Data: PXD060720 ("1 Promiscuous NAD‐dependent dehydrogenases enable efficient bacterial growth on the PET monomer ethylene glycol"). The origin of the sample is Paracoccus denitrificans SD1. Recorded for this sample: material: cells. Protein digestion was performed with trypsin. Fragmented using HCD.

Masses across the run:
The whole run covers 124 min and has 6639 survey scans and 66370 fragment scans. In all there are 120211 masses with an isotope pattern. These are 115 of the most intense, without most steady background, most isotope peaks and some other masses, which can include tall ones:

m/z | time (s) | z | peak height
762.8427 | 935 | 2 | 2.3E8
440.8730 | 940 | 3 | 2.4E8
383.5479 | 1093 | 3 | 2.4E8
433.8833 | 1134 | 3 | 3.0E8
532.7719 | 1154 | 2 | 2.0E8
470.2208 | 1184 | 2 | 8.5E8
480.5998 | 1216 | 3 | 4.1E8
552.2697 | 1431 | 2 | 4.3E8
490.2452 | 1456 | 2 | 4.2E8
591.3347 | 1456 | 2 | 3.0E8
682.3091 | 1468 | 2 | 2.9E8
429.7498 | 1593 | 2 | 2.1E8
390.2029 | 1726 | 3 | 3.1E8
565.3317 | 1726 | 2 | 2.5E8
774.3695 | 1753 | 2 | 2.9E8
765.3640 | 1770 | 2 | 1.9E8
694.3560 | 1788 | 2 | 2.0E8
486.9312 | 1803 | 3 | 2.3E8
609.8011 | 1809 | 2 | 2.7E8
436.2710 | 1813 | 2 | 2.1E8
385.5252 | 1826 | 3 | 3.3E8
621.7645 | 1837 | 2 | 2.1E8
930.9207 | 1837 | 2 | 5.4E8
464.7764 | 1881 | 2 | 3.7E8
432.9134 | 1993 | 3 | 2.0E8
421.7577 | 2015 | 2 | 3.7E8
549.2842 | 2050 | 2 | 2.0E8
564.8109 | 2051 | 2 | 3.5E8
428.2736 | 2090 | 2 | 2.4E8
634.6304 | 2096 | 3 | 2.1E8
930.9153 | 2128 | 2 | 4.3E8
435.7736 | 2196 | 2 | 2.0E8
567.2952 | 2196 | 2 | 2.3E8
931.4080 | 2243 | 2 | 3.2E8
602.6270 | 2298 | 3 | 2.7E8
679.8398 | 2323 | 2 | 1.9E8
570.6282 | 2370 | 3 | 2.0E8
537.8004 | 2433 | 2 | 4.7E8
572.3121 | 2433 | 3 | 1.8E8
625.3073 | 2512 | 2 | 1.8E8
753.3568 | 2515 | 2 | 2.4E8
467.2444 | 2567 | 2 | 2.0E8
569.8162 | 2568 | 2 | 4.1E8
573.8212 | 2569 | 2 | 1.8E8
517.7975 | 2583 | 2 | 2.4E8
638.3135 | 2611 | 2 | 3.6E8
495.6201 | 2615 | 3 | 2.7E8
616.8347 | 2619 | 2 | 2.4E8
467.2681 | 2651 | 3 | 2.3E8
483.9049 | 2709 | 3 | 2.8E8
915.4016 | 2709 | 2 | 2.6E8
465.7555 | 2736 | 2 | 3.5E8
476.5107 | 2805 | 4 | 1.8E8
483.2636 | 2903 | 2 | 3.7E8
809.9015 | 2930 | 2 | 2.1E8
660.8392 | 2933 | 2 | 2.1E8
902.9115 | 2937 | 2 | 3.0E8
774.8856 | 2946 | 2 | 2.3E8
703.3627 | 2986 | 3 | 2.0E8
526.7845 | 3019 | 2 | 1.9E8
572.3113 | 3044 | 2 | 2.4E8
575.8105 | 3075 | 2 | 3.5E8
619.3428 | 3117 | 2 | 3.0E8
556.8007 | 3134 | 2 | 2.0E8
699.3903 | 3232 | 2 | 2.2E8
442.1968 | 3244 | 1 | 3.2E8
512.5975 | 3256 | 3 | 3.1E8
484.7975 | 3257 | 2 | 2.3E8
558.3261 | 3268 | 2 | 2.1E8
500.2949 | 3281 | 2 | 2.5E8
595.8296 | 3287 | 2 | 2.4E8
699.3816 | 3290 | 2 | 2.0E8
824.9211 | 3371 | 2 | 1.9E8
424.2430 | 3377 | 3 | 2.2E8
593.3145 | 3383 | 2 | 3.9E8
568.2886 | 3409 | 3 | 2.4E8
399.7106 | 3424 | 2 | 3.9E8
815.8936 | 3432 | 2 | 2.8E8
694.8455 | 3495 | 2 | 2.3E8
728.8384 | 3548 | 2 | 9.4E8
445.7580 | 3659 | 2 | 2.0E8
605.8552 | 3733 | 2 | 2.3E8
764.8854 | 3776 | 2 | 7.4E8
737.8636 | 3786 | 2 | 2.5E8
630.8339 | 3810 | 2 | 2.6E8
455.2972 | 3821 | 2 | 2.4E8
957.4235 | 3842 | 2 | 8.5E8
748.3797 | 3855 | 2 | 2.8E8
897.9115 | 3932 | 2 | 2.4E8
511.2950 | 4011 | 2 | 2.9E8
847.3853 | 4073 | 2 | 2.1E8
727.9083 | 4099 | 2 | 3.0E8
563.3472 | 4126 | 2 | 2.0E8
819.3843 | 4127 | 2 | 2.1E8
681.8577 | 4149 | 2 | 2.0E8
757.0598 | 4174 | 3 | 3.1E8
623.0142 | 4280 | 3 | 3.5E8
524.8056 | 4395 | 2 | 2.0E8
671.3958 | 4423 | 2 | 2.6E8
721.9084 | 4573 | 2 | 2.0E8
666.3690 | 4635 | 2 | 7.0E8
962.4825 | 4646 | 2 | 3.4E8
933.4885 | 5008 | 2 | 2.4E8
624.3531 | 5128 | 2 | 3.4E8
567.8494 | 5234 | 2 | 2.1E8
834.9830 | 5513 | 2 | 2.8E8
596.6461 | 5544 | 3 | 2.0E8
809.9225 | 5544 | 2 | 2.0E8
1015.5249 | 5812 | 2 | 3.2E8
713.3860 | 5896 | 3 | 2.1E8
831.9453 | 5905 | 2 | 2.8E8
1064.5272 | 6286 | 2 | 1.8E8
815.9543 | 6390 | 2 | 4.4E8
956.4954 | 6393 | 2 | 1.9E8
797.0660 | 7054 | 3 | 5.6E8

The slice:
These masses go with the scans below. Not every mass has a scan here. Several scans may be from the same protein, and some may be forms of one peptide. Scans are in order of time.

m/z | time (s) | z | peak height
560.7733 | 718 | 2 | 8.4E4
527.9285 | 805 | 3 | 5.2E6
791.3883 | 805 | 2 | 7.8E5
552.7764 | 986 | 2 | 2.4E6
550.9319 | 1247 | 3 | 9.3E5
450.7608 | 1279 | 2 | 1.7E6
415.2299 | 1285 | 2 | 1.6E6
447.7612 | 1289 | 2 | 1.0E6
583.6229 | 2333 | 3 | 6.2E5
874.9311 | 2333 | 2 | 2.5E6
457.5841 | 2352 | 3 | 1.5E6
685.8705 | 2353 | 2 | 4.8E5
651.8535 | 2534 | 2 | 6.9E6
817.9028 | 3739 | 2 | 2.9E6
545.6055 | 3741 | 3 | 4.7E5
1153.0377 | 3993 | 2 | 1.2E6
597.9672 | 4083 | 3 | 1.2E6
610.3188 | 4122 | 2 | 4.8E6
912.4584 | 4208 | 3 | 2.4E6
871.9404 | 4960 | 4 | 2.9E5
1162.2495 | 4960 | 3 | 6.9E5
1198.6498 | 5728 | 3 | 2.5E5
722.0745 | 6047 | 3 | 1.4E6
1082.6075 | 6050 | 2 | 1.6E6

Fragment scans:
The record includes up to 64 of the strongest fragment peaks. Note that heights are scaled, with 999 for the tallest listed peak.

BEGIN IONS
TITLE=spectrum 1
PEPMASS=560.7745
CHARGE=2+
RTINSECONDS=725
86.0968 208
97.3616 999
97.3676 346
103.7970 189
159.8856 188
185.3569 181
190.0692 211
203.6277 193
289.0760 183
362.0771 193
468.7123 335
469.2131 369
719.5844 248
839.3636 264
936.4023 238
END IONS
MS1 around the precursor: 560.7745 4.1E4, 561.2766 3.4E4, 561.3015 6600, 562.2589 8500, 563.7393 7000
Candidate peptides:
1. IAPSGTNM(+15.99)TGR (60%)
Peak identities:
  86.0968 L/I immonium
  468.7123 y9 2+
  469.2131 y9 2+ M+1
  839.3636 y8
  936.4023 y9

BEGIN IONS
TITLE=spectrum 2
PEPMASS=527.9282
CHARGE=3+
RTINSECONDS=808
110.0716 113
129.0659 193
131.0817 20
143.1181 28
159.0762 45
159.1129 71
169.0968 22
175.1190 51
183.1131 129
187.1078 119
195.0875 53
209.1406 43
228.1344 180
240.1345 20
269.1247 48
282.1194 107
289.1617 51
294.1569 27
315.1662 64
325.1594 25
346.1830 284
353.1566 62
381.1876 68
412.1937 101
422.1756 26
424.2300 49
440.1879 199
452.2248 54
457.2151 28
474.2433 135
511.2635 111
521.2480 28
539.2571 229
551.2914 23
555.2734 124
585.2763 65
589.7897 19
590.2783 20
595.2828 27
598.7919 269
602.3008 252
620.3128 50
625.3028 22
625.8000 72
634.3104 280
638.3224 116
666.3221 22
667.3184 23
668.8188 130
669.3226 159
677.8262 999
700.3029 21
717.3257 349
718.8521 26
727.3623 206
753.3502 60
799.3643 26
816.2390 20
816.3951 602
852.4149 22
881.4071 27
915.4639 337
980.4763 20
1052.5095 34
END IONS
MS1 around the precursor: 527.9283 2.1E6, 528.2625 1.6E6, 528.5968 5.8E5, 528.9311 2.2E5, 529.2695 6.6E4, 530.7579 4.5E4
Candidate peptides:
1. GAVSASGHVVDQQGGGR (99%)
Peak identities:
  110.0716 H immonium
  129.0659 b2
  131.0817 internal SA-CO
  159.0762 internal SA
  159.1129 internal VS-CO
  169.0968 internal VS-H2O
  175.1190 y1
  187.1078 internal VS
  195.0875 internal GH
  228.1344 b3
  282.1194 internal SGH
  289.1617 y3
  294.1569 internal GHV
  315.1662 b4
  325.1594 b8-H2O 2+
  346.1830 y4
  353.1566 internal ASGH
  381.1876 internal SGHV
  457.2151 y5-NH3
  474.2433 y5
  555.2734 y11 2+
  585.2763 y6-NH3
  589.7897 y12-H2O 2+
  590.2783 y12-NH3 2+
  598.7919 y12 2+
  602.3008 y6
  625.3028 y13-H2O 2+
  625.8000 y13-NH3 2+
  634.3104 y13 2+
  667.3184 b8
  668.8188 y14-H2O 2+
  669.3226 y14-H2O 2+ M+1
  677.8262 y14 2+
  700.3029 y7-NH3
  717.3257 y7
  718.8521 y15-NH3 2+
  727.3623 y15 2+
  799.3643 y8-NH3
  816.3951 y8
  915.4639 y9
  980.4763 b11

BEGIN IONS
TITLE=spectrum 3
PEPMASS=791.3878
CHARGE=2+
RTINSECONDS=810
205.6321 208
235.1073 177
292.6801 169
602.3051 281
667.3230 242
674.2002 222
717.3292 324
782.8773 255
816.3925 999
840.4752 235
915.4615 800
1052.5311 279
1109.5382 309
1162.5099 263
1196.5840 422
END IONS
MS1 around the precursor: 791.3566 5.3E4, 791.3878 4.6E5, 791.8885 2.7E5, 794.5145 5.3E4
The same neutral mass as scan 2, at another charge and at about the same time. Shared peaks include that scan's b8, y6, y7, y8 and y9.
Candidate peptides:
1. GAVSASGHVVDQQGGGR (90%)
Peak identities:
  602.3051 y6
  667.3230 b8
  717.3292 y7
  782.8773 parent-NH3 2+
  816.3925 y8
  915.4615 y9
  1052.5311 y10
  1109.5382 y11
  1196.5840 y12

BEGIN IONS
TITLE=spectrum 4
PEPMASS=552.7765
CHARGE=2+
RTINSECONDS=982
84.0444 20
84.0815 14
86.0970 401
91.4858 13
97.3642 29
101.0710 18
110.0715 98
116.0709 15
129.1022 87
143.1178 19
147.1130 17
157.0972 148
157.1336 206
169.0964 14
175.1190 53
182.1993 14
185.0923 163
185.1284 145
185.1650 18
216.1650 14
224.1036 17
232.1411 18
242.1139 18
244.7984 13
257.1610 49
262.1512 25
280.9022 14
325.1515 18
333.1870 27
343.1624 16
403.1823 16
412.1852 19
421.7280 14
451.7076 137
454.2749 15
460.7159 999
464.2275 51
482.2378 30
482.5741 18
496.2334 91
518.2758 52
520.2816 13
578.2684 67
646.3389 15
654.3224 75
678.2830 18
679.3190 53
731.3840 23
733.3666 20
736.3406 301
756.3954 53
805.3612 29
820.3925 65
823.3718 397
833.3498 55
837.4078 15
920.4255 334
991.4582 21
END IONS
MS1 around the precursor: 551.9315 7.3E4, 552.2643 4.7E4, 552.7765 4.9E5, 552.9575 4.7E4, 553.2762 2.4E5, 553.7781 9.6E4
Candidate peptides:
1. IAPSGTNMTGR (99%)
Peak identities:
  86.0970 L/I immonium
  157.0972 internal PS-CO
  157.1336 a2
  169.0964 internal AP
  175.1190 y1
  185.0923 internal PS
  185.1284 b2
  224.1036 internal PSG-H2O
  232.1411 y2
  242.1139 internal PSG
  333.1870 y3
  343.1624 internal PSGT
  403.1823 y8-H2O 2+
  412.1852 y8 2+
  451.7076 y9-H2O 2+
  460.7159 y9 2+
  464.2275 y4
  496.2334 y10 2+
  578.2684 y5
  679.3190 y6
  736.3406 y7
  805.3612 y8-H2O
  823.3718 y8
  920.4255 y9
  991.4582 y10

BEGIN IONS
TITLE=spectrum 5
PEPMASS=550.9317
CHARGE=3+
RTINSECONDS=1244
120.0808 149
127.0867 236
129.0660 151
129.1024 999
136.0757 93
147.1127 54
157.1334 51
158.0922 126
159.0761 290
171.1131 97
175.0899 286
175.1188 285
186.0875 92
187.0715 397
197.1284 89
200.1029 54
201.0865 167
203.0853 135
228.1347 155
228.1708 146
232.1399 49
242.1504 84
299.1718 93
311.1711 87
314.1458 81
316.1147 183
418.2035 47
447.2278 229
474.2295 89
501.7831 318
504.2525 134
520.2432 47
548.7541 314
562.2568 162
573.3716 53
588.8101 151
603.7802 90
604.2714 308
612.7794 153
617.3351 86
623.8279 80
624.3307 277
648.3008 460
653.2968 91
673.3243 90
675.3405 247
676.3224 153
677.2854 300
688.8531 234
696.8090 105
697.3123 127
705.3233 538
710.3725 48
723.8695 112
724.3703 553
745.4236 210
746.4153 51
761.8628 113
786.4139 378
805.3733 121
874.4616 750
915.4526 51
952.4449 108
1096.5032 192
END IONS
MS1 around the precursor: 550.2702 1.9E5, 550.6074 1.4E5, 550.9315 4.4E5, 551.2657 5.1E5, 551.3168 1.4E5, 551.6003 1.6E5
Candidate peptides:
1. GALNAQGSFKDDGSGAR (99%)
Peak identities:
  120.0808 F immonium
  129.0660 b2
  158.0922 y1-NH3
  175.1188 y1
  242.1504 b3
  299.1718 internal ALN
  314.1458 internal NAQ
  447.2278 y5
  520.2432 y10 2+
  548.7541 y11 2+
  562.2568 y6
  603.7802 y12-H2O 2+
  604.2714 y12-NH3 2+
  612.7794 y12 2+
  648.3008 y13 2+
  677.2854 y7
  696.8090 y14-NH3 2+
  697.3123 y14-NH3 2+ M+1
  705.3233 y14 2+
  761.8628 y15 2+
  805.3733 y8
  952.4449 y9
  1096.5032 y11

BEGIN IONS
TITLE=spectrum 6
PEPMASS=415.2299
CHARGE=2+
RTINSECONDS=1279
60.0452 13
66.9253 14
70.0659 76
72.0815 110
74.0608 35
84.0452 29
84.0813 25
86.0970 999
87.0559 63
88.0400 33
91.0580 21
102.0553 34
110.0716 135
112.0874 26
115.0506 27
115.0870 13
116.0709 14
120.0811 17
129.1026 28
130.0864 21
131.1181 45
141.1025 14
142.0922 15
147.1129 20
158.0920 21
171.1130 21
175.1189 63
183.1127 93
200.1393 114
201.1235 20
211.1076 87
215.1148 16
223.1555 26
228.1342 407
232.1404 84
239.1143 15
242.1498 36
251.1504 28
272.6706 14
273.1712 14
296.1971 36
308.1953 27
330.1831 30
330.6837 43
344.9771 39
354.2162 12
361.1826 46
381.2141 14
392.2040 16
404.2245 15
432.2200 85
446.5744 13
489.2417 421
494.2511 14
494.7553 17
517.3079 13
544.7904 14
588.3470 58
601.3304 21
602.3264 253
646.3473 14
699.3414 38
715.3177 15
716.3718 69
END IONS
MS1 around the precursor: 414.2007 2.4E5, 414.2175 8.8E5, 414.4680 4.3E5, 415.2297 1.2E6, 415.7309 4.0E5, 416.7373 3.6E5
Candidate peptides:
1. LNIGAEGR (99%)
Peak identities:
  84.0452 E-H2O immonium
  86.0970 L/I immonium
  87.0559 N immonium
  102.0553 E immonium
  112.0874 R-NH3 immonium
  158.0920 y1-NH3
  171.1130 internal IG
  175.1189 y1
  200.1393 a2
  211.1076 b2-NH3
  215.1148 y2-NH3
  228.1342 b2
  232.1404 y2
  242.1498 internal IGA
  361.1826 y3
  381.2141 b4-NH3
  432.2200 y4
  489.2417 y5
  602.3264 y6
  699.3414 y7-NH3
  716.3718 y7

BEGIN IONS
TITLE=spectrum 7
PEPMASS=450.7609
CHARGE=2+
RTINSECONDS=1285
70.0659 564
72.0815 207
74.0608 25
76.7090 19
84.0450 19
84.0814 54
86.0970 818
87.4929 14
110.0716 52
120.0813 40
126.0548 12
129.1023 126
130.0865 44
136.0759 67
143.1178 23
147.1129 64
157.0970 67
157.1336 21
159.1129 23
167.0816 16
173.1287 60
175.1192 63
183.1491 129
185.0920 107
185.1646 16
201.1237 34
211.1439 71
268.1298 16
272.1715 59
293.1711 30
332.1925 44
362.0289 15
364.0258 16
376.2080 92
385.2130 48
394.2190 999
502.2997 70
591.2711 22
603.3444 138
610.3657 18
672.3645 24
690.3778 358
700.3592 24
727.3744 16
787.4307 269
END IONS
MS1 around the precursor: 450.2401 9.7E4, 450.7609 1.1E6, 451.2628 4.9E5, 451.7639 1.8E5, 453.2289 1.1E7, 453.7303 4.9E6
Candidate peptides:
1. IPSTGLGGAK (99%)
Peak identities:
  70.0659 P immonium
  74.0608 T immonium
  84.0814 K-NH3 immonium
  86.0970 L/I immonium
  129.1023 y1-H2O
  130.0865 y1-NH3
  147.1129 y1
  157.0970 internal PS-CO
  167.0816 internal PS-H2O
  183.1491 a2
  185.0920 internal PS
  201.1237 y2-NH3
  211.1439 b2
  293.1711 y7-H2O 2+
  332.1925 y4
  385.2130 y9-H2O 2+
  394.2190 y9 2+
  502.2997 y6
  603.3444 y7
  672.3645 y8-H2O
  690.3778 y8
  787.4307 y9

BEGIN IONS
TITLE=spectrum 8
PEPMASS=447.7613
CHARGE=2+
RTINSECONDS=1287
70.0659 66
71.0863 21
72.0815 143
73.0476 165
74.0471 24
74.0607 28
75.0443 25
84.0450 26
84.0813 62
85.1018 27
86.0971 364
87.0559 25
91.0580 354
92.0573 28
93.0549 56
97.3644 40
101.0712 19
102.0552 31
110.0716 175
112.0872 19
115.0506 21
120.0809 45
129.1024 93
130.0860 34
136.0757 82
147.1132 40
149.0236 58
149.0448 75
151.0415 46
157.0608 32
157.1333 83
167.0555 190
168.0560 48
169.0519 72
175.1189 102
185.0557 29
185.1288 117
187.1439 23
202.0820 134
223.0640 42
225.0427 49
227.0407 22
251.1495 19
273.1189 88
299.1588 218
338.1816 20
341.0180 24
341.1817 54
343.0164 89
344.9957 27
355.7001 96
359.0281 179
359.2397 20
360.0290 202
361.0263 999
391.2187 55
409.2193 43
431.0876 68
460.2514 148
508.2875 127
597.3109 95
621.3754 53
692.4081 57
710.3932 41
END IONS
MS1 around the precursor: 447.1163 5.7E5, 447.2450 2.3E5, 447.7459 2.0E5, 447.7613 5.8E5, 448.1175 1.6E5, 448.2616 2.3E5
Candidate peptides:
1. LALHGVER (99%)
Peak identities:
  72.0815 V immonium
  84.0450 E-H2O immonium
  86.0971 L/I immonium
  102.0552 E immonium
  110.0716 H immonium
  112.0872 R-NH3 immonium
  157.1333 a2
  175.1189 y1
  185.1288 b2
  299.1588 y5 2+
  355.7001 y6 2+
  391.2187 y7 2+
  460.2514 y4
  597.3109 y5
  710.3932 y6

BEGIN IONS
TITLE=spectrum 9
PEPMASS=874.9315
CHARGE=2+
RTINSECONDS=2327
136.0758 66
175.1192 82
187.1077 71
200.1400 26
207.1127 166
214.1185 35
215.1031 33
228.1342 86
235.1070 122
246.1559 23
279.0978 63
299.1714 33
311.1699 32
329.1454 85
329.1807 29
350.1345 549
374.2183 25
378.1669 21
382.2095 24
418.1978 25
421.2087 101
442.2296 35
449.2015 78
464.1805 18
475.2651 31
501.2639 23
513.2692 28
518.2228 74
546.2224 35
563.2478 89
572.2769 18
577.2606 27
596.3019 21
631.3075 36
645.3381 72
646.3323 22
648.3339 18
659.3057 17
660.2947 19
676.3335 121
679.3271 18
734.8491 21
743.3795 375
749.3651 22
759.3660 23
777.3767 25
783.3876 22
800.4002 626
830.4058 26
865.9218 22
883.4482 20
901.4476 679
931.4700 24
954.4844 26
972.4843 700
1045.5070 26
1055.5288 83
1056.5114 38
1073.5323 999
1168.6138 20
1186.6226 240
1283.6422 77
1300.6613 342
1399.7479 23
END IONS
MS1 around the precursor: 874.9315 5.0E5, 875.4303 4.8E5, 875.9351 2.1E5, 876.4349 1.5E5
Candidate peptides:
1. AYDVNLTATGPGNTQAR (99%)
Peak identities:
  136.0758 Y immonium
  175.1192 y1
  187.1077 internal DV-CO
  200.1400 internal NL-CO
  207.1127 a2
  214.1185 internal VN
  215.1031 internal DV
  228.1342 internal NL
  235.1070 b2
  246.1559 y2
  279.0978 internal YD
  311.1699 internal NLT-H2O
  329.1454 internal DVN
  329.1807 internal NLT
  350.1345 b3
  374.2183 y3
  378.1669 internal YDV
  421.2087 a4
  442.2296 internal DVNL
  449.2015 b4
  475.2651 y4
  546.2224 b5-NH3
  563.2478 b5
  572.2769 y5-NH3
  646.3323 y6
  648.3339 a6
  659.3057 b6-NH3
  676.3335 b6
  743.3795 y7
  749.3651 y15-NH3 2+
  759.3660 b7-H2O
  777.3767 b7
  800.4002 y8
  830.4058 b8-H2O
  865.9218 parent-H2O 2+
  901.4476 y9
  954.4844 y10-H2O
  972.4843 y10
  1055.5288 y11-H2O
  1056.5114 y11-NH3
  1073.5323 y11
  1168.6138 y12-H2O
  1186.6226 y12
  1283.6422 y13-NH3
  1300.6613 y13

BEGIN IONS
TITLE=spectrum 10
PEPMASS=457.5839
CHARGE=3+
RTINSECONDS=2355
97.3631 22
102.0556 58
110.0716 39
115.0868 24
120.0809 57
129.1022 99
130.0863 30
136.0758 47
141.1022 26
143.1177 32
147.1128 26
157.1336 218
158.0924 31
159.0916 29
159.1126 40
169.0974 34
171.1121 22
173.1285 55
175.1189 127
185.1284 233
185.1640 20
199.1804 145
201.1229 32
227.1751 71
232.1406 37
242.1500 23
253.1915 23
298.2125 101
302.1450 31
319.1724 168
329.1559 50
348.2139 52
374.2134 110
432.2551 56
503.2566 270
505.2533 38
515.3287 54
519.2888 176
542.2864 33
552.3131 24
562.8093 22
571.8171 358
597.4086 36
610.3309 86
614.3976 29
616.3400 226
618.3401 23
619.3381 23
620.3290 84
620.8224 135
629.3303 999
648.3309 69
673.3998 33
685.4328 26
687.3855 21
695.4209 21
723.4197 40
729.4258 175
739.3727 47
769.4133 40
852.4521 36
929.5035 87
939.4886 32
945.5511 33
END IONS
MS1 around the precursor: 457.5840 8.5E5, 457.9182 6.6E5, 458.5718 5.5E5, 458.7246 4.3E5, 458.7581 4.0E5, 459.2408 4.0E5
Candidate peptides:
1. LN(+0.98)GRPALESLSGR (99%)
Peak identities:
  102.0556 E immonium
  141.1022 internal PA-CO
  157.1336 internal AL-CO
  158.0924 y1-NH3
  169.0974 internal PA
  175.1189 y1
  185.1284 internal AL
  201.1229 a2
  232.1406 y2
  302.1450 y3-NH3
  319.1724 y3
  329.1559 internal N(+0.98)GR
  432.2551 y4
  519.2888 y5
  562.8093 y11-H2O 2+
  571.8171 y11 2+
  610.3309 b6
  620.3290 y12-H2O 2+
  620.8224 y12-NH3 2+
  629.3303 y12 2+
  648.3309 y6
  695.4209 a7
  723.4197 b7
  852.4521 b8
  929.5035 y9
  939.4886 b9

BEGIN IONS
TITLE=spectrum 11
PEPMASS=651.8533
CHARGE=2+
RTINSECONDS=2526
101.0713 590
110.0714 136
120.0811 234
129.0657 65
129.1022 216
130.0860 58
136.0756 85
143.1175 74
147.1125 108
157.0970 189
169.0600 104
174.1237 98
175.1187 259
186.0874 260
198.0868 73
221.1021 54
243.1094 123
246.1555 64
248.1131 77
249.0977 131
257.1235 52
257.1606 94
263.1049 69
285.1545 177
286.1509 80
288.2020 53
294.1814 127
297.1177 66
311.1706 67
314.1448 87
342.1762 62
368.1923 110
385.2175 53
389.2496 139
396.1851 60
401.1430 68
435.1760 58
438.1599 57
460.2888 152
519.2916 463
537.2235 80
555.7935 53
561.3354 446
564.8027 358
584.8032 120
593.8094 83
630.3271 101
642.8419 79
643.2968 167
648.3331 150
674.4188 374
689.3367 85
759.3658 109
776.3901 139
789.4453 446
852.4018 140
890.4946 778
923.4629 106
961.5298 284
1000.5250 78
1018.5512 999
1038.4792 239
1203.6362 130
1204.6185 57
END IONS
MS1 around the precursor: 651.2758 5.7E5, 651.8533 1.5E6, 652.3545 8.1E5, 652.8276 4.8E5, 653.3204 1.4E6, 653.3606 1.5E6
Candidate peptides:
1. VGQGATDLTATLR (99%)
Peak identities:
  101.0713 Q immonium
  129.0657 internal GA
  129.1022 a2
  157.0970 b2
  175.1187 y1
  186.0874 internal GQ
  243.1094 internal GQG
  257.1235 internal QGA
  257.1606 a3
  285.1545 b3
  288.2020 y2
  314.1448 internal GQGA
  342.1762 b4
  389.2496 y3
  396.1851 b5-NH3
  460.2888 y4
  561.3354 y5
  564.8027 y11-H2O 2+
  593.8094 y12-NH3 2+
  642.8419 parent-H2O 2+
  674.4188 y6
  789.4453 y7
  890.4946 y8
  961.5298 y9
  1018.5512 y10
  1203.6362 y12

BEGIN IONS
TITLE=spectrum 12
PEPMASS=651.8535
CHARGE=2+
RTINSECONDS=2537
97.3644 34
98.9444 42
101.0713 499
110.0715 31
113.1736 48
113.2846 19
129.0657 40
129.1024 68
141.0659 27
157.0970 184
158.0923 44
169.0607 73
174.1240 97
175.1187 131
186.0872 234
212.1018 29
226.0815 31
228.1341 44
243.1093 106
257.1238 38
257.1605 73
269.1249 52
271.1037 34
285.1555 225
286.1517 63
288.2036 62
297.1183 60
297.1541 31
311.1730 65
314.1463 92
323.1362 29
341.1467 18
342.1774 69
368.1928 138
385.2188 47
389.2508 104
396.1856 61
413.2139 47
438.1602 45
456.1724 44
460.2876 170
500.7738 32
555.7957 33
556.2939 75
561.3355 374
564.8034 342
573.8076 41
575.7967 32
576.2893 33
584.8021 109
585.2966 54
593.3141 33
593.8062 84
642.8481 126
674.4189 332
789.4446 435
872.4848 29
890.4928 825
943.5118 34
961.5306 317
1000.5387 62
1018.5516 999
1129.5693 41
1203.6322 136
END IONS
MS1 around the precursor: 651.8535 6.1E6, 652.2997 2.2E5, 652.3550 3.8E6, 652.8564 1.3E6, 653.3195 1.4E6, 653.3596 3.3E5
The same precursor as scan 11 and at about the same time. Shared peaks include scan 11's y4, y5, y6, y7, y8, y9, y10 and y12.
Candidate peptides:
1. VGQGATDLTATLR (99%)
Peak identities:
  101.0713 Q immonium
  129.0657 internal GA
  129.1024 a2
  157.0970 b2
  158.0923 y1-NH3
  175.1187 y1
  186.0872 internal GQ
  243.1093 internal GQG
  257.1238 internal QGA
  257.1605 a3
  285.1555 b3
  288.2036 y2
  314.1463 internal GQGA
  342.1774 b4
  385.2188 a5
  389.2508 y3
  396.1856 b5-NH3
  413.2139 b5
  460.2876 y4
  500.7738 y10-H2O 2+
  561.3355 y5
  564.8034 y11-H2O 2+
  573.8076 y11 2+
  593.3141 y12-H2O 2+
  593.8062 y12-NH3 2+
  642.8481 parent-H2O 2+
  674.4189 y6
  789.4446 y7
  872.4848 y8-H2O
  890.4928 y8
  943.5118 y9-H2O
  961.5306 y9
  1000.5387 y10-H2O
  1018.5516 y10
  1203.6322 y12

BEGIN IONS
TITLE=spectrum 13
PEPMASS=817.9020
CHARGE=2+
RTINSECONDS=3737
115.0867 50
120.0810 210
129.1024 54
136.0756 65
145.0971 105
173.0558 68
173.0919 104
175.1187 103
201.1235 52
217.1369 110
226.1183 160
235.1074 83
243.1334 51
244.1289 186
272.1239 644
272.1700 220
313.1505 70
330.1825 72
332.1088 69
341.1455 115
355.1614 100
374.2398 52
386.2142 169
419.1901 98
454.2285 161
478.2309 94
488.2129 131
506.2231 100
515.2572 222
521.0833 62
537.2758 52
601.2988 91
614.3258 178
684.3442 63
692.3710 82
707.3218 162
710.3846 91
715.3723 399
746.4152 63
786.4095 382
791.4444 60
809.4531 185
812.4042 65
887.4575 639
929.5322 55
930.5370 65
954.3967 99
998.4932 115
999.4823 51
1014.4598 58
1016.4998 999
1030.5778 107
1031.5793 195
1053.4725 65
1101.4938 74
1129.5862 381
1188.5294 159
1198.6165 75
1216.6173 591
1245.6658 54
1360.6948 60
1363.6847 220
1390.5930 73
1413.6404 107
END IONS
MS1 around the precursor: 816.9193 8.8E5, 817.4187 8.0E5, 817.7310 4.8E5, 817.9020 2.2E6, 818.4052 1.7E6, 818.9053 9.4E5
Candidate peptides:
1. DGVFSIETATVENPR (99%)
Peak identities:
  120.0810 F immonium
  145.0971 internal TA-CO
  173.0558 b2
  173.0919 internal TA
  175.1187 y1
  201.1235 internal SI
  235.1074 internal FS
  243.1334 internal IE
  244.1289 a3
  272.1239 b3
  272.1700 y2
  341.1455 internal ENP
  386.2142 y3
  419.1901 b4
  478.2309 a5
  488.2129 b5-H2O
  506.2231 b5
  515.2572 y4
  601.2988 b6-H2O
  614.3258 y5
  715.3723 y6
  786.4095 y7
  887.4575 y8
  998.4932 y9-H2O
  999.4823 y9-NH3
  1016.4998 y9
  1129.5862 y10
  1216.6173 y11
  1363.6847 y12

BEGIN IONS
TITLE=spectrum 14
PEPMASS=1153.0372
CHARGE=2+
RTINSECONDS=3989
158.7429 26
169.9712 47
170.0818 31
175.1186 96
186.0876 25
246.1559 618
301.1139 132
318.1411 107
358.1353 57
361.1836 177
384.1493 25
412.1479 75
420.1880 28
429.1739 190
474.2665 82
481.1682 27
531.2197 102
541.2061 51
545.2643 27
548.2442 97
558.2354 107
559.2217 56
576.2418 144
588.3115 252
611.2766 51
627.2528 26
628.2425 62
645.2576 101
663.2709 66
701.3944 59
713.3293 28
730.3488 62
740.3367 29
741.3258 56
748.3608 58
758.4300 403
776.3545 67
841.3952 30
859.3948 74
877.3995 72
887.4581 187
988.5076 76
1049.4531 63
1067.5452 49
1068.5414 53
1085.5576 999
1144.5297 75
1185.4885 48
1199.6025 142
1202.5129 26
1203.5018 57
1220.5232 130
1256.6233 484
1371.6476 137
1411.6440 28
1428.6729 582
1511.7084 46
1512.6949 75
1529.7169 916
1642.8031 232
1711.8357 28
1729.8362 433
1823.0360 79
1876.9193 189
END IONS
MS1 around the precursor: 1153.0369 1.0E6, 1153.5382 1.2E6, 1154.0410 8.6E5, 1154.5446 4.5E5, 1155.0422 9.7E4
Candidate peptides:
1. AGN(+0.98)GQFSITGDGNPTEGLNLDAR (95%)
Peak identities:
  175.1186 y1
  186.0876 internal GQ
  246.1559 y2
  301.1139 b4
  358.1353 internal GN(+0.98)GQ
  361.1836 y3
  384.1493 internal DGNP
  412.1479 b5-NH3
  420.1880 internal GQFS
  429.1739 b5
  474.2665 y4
  548.2442 a6
  558.2354 b6-H2O
  576.2418 b6
  588.3115 y5
  645.2576 b7-H2O
  663.2709 b7
  701.3944 y6
  748.3608 a8
  776.3545 b8
  859.3948 b9-H2O
  877.3995 b9
  887.4581 y8
  988.5076 y9
  1049.4531 b11
  1067.5452 y10-H2O
  1068.5414 y10-NH3
  1085.5576 y10
  1144.5297 parent-NH3 2+
  1199.6025 y11
  1202.5129 b13-H2O
  1203.5018 b13-NH3
  1220.5232 b13
  1256.6233 y12
  1371.6476 y13
  1411.6440 y14-NH3
  1428.6729 y14
  1511.7084 y15-H2O
  1512.6949 y15-NH3
  1529.7169 y15
  1642.8031 y16
  1711.8357 y17-H2O
  1729.8362 y17
  1876.9193 y18

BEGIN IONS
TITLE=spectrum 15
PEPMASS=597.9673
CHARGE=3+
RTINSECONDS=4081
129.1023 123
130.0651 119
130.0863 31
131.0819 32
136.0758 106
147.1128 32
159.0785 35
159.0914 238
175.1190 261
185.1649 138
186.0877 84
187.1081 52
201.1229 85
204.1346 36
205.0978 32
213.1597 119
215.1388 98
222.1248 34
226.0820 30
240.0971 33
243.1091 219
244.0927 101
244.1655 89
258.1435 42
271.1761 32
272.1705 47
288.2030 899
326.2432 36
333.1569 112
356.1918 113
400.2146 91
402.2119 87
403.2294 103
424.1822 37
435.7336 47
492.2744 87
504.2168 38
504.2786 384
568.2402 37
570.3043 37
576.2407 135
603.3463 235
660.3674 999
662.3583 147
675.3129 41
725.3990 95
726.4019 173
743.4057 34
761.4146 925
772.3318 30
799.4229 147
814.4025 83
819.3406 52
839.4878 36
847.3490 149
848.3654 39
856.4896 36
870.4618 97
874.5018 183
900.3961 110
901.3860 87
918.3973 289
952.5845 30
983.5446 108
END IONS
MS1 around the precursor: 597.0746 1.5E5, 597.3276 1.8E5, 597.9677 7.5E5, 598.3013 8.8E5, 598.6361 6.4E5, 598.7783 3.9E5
Candidate peptides:
1. FGQQDVDGALTGVTDLR (99%)
Peak identities:
  175.1190 y1
  186.0877 internal GQ
  201.1229 internal VT
  205.0978 b2
  215.1388 internal LT
  244.0927 internal QD
  258.1435 internal TGV
  271.1761 y2-NH3
  288.2030 y2
  333.1569 b3
  403.2294 y3
  504.2786 y4
  576.2407 b5
  603.3463 y5
  660.3674 y6
  675.3129 b6
  743.4057 y7-H2O
  761.4146 y7
  772.3318 b7-H2O
  814.4025 y16-NH3 2+
  847.3490 b8
  856.4896 y8-H2O
  874.5018 y8
  918.3973 b9

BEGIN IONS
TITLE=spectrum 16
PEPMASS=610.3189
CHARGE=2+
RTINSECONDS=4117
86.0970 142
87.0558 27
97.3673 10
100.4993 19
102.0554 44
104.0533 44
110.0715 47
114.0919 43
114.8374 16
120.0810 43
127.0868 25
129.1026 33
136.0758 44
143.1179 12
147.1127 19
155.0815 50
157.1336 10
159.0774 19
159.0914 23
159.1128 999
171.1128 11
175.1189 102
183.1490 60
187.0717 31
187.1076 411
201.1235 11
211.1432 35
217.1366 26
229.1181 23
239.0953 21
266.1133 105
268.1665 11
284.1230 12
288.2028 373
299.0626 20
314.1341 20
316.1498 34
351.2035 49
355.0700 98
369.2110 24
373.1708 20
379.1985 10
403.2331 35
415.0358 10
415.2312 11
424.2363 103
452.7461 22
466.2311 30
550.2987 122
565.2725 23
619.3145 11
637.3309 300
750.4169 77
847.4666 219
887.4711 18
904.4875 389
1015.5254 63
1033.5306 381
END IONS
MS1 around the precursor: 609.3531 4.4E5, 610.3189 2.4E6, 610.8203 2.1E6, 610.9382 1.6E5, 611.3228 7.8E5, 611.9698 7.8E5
Candidate peptides:
1. SVEGPLSFDLR (99%)
Peak identities:
  86.0970 L/I immonium
  102.0554 E immonium
  120.0810 F immonium
  127.0868 internal GP-CO
  155.0815 internal GP
  159.0774 internal EG-CO
  159.1128 a2
  175.1189 y1
  183.1490 internal PL-CO
  187.0717 internal EG
  187.1076 b2
  201.1235 internal LS
  211.1432 internal PL
  229.1181 internal VE
  266.1133 internal EGP-H2O
  268.1665 internal GPL
  284.1230 internal EGP
  288.2028 y2
  316.1498 b3
  373.1708 b4
  403.2331 y3
  415.2312 y7-H2O 2+
  424.2363 y7 2+
  452.7461 y8 2+
  550.2987 y4
  619.3145 y5-H2O
  637.3309 y5
  750.4169 y6
  847.4666 y7
  904.4875 y8
  1015.5254 y9-H2O
  1033.5306 y9

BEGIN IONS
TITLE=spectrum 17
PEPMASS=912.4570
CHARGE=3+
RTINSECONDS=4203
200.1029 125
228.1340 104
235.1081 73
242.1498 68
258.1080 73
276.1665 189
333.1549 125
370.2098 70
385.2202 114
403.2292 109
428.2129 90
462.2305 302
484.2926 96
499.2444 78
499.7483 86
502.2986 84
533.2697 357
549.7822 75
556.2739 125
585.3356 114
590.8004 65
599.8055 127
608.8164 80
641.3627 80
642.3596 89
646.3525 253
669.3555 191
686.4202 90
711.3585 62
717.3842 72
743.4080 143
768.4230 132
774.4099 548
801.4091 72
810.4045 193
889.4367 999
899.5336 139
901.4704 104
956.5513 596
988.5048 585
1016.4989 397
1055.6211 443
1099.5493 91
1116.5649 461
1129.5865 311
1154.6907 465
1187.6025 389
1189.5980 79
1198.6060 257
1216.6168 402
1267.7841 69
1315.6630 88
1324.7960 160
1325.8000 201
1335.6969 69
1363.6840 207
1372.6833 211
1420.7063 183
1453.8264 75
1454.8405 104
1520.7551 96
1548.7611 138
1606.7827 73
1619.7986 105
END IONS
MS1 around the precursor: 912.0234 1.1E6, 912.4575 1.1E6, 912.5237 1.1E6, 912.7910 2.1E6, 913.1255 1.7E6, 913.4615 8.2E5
Candidate peptides:
1. RLDVTGTGTDLSFGQAQVDGALAGETR (99%)
Peak identities:
  200.1029 internal QA
  228.1340 internal QV
  235.1081 internal SF
  242.1498 internal GAL
  258.1080 internal AGE
  276.1665 y2
  333.1549 internal FGQ
  385.2202 b3
  462.2305 y4
  484.2926 b4
  499.7483 b10-H2O 2+
  533.2697 y5
  549.7822 y11-H2O 2+
  585.3356 b5
  599.8055 b12-H2O 2+
  608.8164 b12 2+
  642.3596 b6
  646.3525 y6
  717.3842 y7
  743.4080 b7
  774.4099 y8
  810.4045 b16 2+
  889.4367 y9
  901.4704 b9
  988.5048 y10
  1016.4989 b10
  1116.5649 y11
  1129.5865 b11
  1187.6025 y12
  1198.6060 b12-H2O
  1216.6168 b12
  1315.6630 y13
  1335.6969 a13
  1363.6840 b13
  1372.6833 y14
  1420.7063 b14
  1548.7611 b15
  1606.7827 y16
  1619.7986 b16

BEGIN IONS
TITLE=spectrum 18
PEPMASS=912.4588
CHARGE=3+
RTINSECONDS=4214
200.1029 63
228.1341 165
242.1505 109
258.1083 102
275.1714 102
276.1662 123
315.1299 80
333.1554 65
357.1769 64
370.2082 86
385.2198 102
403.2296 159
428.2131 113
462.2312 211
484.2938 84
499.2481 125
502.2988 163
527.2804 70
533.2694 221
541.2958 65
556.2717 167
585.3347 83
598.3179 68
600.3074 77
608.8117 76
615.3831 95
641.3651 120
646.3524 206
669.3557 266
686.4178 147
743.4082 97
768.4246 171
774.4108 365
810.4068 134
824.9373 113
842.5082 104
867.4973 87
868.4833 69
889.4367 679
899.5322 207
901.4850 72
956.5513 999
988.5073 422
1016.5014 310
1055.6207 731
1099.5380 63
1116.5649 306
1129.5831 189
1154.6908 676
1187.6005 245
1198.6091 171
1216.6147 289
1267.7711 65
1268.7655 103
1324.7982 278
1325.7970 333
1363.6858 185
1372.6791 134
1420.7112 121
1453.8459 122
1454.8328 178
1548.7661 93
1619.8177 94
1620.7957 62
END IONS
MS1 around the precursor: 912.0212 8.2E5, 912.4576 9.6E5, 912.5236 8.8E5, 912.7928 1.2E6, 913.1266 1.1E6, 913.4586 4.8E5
Same precursor as scan 17 and at about the same time. Recurring here: scan 17's y5, y6, y8, y9, y10, y11, y12 and y14.
Candidate peptides:
1. RLDVTGTGTDLSFGQAQVDGALAGETR (99%)
Peak identities:
  200.1029 internal QA
  228.1341 internal QV
  242.1505 internal GAL
  258.1083 internal AGE
  276.1662 y2
  333.1554 internal FGQ
  357.1769 internal DGAL
  385.2198 b3
  462.2312 y4
  484.2938 b4
  533.2694 y5
  585.3347 b5
  608.8117 b12 2+
  646.3524 y6
  743.4082 b7
  774.4108 y8
  810.4068 b16 2+
  889.4367 y9
  988.5073 y10
  1016.5014 b10
  1099.5380 y11-NH3
  1116.5649 y11
  1129.5831 b11
  1187.6005 y12
  1198.6091 b12-H2O
  1216.6147 b12
  1363.6858 b13
  1372.6791 y14
  1420.7112 b14
  1548.7661 b15
  1619.8177 b16

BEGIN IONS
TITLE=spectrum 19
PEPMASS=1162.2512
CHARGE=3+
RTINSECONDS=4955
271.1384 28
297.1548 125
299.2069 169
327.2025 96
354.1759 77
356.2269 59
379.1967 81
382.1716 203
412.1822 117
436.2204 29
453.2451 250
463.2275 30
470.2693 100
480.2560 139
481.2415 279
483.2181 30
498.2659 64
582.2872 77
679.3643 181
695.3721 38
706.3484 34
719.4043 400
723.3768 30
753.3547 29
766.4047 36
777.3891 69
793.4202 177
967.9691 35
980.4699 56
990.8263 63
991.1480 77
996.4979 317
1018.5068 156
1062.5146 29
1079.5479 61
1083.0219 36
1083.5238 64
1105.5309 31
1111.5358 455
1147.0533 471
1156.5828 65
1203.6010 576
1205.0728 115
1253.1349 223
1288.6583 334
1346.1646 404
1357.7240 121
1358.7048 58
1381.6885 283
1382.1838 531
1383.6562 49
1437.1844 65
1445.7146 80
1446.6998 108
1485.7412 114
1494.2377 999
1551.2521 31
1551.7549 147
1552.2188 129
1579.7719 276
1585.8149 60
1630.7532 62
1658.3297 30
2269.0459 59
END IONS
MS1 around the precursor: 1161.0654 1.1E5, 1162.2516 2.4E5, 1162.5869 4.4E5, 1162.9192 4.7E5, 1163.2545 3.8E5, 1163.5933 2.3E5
Candidate peptides:
1. GLGVGNPQADAVLAGETSFDLDAAQRPDGSLTVSR (99%)
Peak identities:
  271.1384 internal VGN
  297.1548 internal PQA
  299.2069 a4
  327.2025 b4
  412.1822 internal PQAD
  470.2693 a6
  480.2560 b6-H2O
  481.2415 b6-NH3
  483.2181 internal PQADA
  498.2659 b6
  582.2872 internal PQADAV
  679.3643 y13 2+
  706.3484 b8-NH3
  719.4043 y7
  723.3768 b8
  777.3891 b9-NH3
  793.4202 y15 2+
  967.9691 y18 2+
  980.4699 b11
  1018.5068 y19 2+
  1062.5146 b12-NH3
  1079.5479 b12
  1083.0219 y20 2+
  1083.5238 y20 2+ M+1
  1111.5358 y21 2+
  1147.0533 y22 2+
  1156.5828 parent-NH3 3+
  1203.6010 y23 2+
  1253.1349 y24 2+
  1288.6583 y25 2+
  1346.1646 y26 2+
  1357.7240 y13
  1381.6885 y27 2+
  1382.1838 y27 2+ M+1
  1383.6562 b28 2+
  1437.1844 y28-NH3 2+
  1445.7146 y28 2+
  1446.6998 b30-H2O 2+
  1485.7412 y29-NH3 2+
  1494.2377 y29 2+
  1551.2521 y30 2+
  1579.7719 y31 2+
  1585.8149 y15

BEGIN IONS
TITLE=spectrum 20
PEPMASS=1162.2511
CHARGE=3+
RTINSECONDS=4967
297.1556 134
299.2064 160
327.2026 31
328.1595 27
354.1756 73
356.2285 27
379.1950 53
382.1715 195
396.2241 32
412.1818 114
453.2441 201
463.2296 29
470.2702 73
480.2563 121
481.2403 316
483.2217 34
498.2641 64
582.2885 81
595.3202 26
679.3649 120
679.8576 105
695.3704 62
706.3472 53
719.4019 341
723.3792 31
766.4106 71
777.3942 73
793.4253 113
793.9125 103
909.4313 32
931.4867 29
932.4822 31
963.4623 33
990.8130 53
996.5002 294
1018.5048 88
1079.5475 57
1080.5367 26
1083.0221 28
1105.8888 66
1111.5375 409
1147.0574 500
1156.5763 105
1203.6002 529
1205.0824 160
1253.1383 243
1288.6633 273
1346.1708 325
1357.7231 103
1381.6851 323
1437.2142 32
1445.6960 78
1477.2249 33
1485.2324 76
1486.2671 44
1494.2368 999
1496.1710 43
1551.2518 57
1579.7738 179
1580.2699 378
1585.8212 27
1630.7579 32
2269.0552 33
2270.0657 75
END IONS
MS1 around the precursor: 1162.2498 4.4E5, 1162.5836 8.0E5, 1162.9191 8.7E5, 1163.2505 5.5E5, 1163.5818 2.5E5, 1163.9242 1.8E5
Same precursor as scan 19 and at about the same time. Recurring here: scan 19's y24 2+, y25 2+, y26 2+, y27 2+, y28 2+, y29 2+, y30 2+ and y31 2+.
Candidate peptides:
1. GLGVGNPQADAVLAGETSFDLDAAQRPDGSLTVSR (99%)
Peak identities:
  297.1556 internal PQA
  299.2064 a4
  327.2026 b4
  328.1595 internal GVGN
  412.1818 internal PQAD
  470.2702 a6
  480.2563 b6-H2O
  481.2403 b6-NH3
  483.2217 internal PQADA
  498.2641 b6
  582.2885 internal PQADAV
  595.3202 b7
  679.3649 y13 2+
  706.3472 b8-NH3
  719.4019 y7
  723.3792 b8
  777.3942 b9-NH3
  793.4253 y15 2+
  909.4313 b10
  931.4867 y9
  932.4822 y9 M+1
  963.4623 b11-NH3
  1018.5048 y19 2+
  1079.5475 b12
  1083.0221 y20 2+
  1111.5375 y21 2+
  1147.0574 y22 2+
  1156.5763 parent-NH3 3+
  1203.6002 y23 2+
  1253.1383 y24 2+
  1288.6633 y25 2+
  1346.1708 y26 2+
  1357.7231 y13
  1381.6851 y27 2+
  1437.2142 y28-NH3 2+
  1445.6960 y28 2+
  1485.2324 y29-H2O 2+
  1494.2368 y29 2+
  1551.2518 y30 2+
  1579.7738 y31 2+
  1580.2699 y31 2+ M+1
  1585.8212 y15
  2270.0657 b24

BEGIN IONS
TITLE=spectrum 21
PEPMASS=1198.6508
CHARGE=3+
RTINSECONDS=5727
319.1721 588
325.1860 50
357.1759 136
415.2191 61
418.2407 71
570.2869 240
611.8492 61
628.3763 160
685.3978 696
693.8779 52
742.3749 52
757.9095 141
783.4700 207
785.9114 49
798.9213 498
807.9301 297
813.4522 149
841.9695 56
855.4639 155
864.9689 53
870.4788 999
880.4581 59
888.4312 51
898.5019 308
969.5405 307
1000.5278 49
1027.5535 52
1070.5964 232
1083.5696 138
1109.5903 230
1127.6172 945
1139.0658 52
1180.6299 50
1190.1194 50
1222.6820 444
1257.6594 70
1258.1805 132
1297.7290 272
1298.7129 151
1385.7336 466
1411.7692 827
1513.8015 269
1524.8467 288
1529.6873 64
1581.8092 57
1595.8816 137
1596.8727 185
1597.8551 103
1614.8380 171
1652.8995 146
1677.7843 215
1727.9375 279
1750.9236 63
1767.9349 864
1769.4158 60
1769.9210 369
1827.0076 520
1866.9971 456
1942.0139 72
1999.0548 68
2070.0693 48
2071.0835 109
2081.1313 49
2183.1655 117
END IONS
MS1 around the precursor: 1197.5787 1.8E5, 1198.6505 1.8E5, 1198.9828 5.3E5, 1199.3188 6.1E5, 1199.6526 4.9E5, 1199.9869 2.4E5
Candidate peptides:
1. LSDVVLRDPNLYQTLVN(+0.98)GAINVAGTVGQGPLVSGR (98%)
Peak identities:
  319.1721 y3
  325.1860 internal PNL
  357.1759 internal N(+0.98)GAI
  415.2191 b4
  418.2407 y4
  611.8492 b11 2+
  628.3763 y6
  685.3978 y7
  783.4700 b7
  798.9213 b14-H2O 2+
  807.9301 b14 2+
  813.4522 y8
  855.4639 b15-H2O 2+
  870.4788 y9
  898.5019 b8
  969.5405 y10
  1070.5964 y11
  1083.5696 b20-NH3 2+
  1109.5903 b10
  1127.6172 y12
  1180.6299 y13-H2O
  1190.1194 b22-NH3 2+
  1222.6820 b11
  1297.7290 y14
  1385.7336 b12
  1411.7692 y15
  1513.8015 b13
  1524.8467 y16
  1595.8816 y17
  1596.8727 y17 M+1
  1614.8380 b14
  1652.8995 y18
  1727.9375 b15
  1750.9236 y19-NH3
  1767.9349 y19
  1827.0076 b16
  1866.9971 y20
  1942.0139 b17
  1999.0548 b18
  2070.0693 b19
  2071.0835 b19 M+1
  2081.1313 y22
  2183.1655 b20

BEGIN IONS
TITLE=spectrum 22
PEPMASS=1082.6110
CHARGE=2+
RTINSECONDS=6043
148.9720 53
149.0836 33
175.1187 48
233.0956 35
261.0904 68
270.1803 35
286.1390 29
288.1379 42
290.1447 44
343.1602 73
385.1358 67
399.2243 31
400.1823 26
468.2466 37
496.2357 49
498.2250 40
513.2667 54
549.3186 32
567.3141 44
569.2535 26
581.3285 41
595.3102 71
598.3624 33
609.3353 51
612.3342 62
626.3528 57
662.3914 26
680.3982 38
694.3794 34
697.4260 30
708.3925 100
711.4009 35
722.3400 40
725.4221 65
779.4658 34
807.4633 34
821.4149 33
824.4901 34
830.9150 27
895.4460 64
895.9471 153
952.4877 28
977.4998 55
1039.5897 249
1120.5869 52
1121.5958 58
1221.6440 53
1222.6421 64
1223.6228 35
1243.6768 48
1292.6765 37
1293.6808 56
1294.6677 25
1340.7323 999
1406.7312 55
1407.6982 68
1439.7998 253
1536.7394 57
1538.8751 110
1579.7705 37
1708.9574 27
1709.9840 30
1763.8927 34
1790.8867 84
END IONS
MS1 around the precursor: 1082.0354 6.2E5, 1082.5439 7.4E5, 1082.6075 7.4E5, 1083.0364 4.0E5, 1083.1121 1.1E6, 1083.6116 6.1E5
Candidate peptides:
1. LNDLGLVVPGFPGPATVAGTIR (90%)
Peak identities:
  175.1187 y1
  270.1803 internal GLV
  286.1390 internal DLG
  343.1602 b3
  399.2243 internal DLGL
  400.1823 internal NDLG
  496.2357 b5-NH3
  513.2667 b5
  598.3624 y6-H2O
  626.3528 b6
  697.4260 a7
  708.3925 b7-NH3
  711.4009 y15-H2O 2+
  725.4221 b7
  807.4633 b8-NH3
  824.4901 b8
  1039.5897 y11
  1243.6768 y13
  1340.7323 y14
  1439.7998 y15
  1538.8751 y16
  1708.9574 y18

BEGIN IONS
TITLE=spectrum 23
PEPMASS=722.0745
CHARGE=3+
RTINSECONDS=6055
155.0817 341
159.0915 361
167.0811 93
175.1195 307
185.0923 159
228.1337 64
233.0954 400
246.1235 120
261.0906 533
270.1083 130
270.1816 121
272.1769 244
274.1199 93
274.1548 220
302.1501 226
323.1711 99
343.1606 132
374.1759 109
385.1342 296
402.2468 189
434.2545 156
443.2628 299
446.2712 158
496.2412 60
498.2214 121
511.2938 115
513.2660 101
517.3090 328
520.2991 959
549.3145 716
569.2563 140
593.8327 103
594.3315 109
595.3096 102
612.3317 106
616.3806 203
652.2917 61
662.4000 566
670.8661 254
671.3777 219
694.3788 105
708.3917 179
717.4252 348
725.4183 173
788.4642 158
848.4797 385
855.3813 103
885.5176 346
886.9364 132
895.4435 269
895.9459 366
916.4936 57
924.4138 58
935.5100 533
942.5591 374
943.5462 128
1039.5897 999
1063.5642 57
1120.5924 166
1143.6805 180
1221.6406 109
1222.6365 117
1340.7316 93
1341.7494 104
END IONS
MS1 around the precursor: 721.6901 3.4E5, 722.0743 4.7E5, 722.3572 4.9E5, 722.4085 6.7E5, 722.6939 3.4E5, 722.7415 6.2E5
The same neutral mass as scan 22, at another charge and at about the same time. Recurring here: that scan's b3, b5, b7, y1, y11 and y14.
Candidate peptides:
1. LNDLGLVVPGFPGPATVAGTIR (95%)
Peak identities:
  175.1195 y1
  228.1337 b2
  270.1816 internal GLV
  302.1501 internal PGF
  323.1711 internal PGPA
  343.1606 b3
  434.2545 y9-H2O 2+
  443.2628 y9 2+
  446.2712 y4
  496.2412 b5-NH3
  511.2938 y11-H2O 2+
  513.2660 b5
  517.3090 y5
  520.2991 y11 2+
  593.8327 y12 2+
  594.3315 y12 2+ M+1
  616.3806 y6
  670.8661 y14 2+
  708.3917 b7-NH3
  717.4252 y7
  725.4183 b7
  788.4642 y8
  885.5176 y9
  1039.5897 y11
  1340.7316 y14

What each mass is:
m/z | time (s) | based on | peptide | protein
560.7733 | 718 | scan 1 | IAPSGTNM(+15.99)TGR (uncertain) | Translocation and assembly module TamB C-terminal domain-containing protein (A1B5H1), if the peptide is right
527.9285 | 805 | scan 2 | GAVSASGHVVDQQGGGR | Translocation and assembly module TamB C-terminal domain-containing protein (A1B5H1)
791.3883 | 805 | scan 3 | GAVSASGHVVDQQGGGR | Translocation and assembly module TamB C-terminal domain-containing protein (A1B5H1)
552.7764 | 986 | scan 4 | IAPSGTNMTGR | Translocation and assembly module TamB C-terminal domain-containing protein (A1B5H1)
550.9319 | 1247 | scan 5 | GALNAQGSFKDDGSGAR | Translocation and assembly module TamB C-terminal domain-containing protein (A1B5H1)
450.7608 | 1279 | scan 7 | IPSTGLGGAK | Translocation and assembly module TamB C-terminal domain-containing protein (A1B5H1)
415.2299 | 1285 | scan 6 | LNIGAEGR | Translocation and assembly module TamB C-terminal domain-containing protein (A1B5H1)
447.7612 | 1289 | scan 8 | LALHGVER | Translocation and assembly module TamB C-terminal domain-containing protein (A1B5H1)
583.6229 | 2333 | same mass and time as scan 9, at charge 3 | AYDVNLTATGPGNTQAR | Translocation and assembly module TamB C-terminal domain-containing protein (A1B5H1)
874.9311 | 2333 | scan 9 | AYDVNLTATGPGNTQAR | Translocation and assembly module TamB C-terminal domain-containing protein (A1B5H1)
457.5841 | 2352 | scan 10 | LN(+0.98)GRPALESLSGR | Translocation and assembly module TamB C-terminal domain-containing protein (A1B5H1)
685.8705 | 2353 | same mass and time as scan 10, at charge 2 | LN(+0.98)GRPALESLSGR | Translocation and assembly module TamB C-terminal domain-containing protein (A1B5H1)
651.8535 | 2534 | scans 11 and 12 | VGQGATDLTATLR | Translocation and assembly module TamB C-terminal domain-containing protein (A1B5H1)
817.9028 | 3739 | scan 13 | DGVFSIETATVENPR | Translocation and assembly module TamB C-terminal domain-containing protein (A1B5H1)
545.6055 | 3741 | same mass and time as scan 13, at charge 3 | DGVFSIETATVENPR | Translocation and assembly module TamB C-terminal domain-containing protein (A1B5H1)
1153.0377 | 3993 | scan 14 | AGN(+0.98)GQFSITGDGNPTEGLNLDAR | Translocation and assembly module TamB C-terminal domain-containing protein (A1B5H1)
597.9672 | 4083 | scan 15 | FGQQDVDGALTGVTDLR | Translocation and assembly module TamB C-terminal domain-containing protein (A1B5H1)
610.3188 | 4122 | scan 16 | SVEGPLSFDLR | Translocation and assembly module TamB C-terminal domain-containing protein (A1B5H1)
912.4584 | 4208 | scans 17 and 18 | RLDVTGTGTDLSFGQAQVDGALAGETR | Translocation and assembly module TamB C-terminal domain-containing protein (A1B5H1)
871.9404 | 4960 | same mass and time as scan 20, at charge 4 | GLGVGNPQADAVLAGETSFDLDAAQRPDGSLTVSR | Translocation and assembly module TamB C-terminal domain-containing protein (A1B5H1)
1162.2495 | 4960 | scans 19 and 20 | GLGVGNPQADAVLAGETSFDLDAAQRPDGSLTVSR | Translocation and assembly module TamB C-terminal domain-containing protein (A1B5H1)
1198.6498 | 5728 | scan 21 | LSDVVLRDPNLYQTLVN(+0.98)GAINVAGTVGQGPLVSGR | Translocation and assembly module TamB C-terminal domain-containing protein (A1B5H1)
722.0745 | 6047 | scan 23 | LNDLGLVVPGFPGPATVAGTIR | Translocation and assembly module TamB C-terminal domain-containing protein (A1B5H1)
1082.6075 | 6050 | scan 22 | LNDLGLVVPGFPGPATVAGTIR | Translocation and assembly module TamB C-terminal domain-containing protein (A1B5H1)

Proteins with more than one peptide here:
- Scans 2, 3, 4, 5, 6, 7, 8, 9, 10, 11, 12, 13, 14, 15, 16, 17, 18, 19, 20, 21, 22 and 23: 17 peptides of Translocation and assembly module TamB C-terminal domain-containing protein (Pden_2678, A1B5H1). These scans cover residues 751-767, 797-807, 822-909, 922-938, 948-982, 985-1029, 1034-1050, 1083-1106, 1171-1205 and 1215-1224 of its 1501 residues. Scan 1 may belong here too.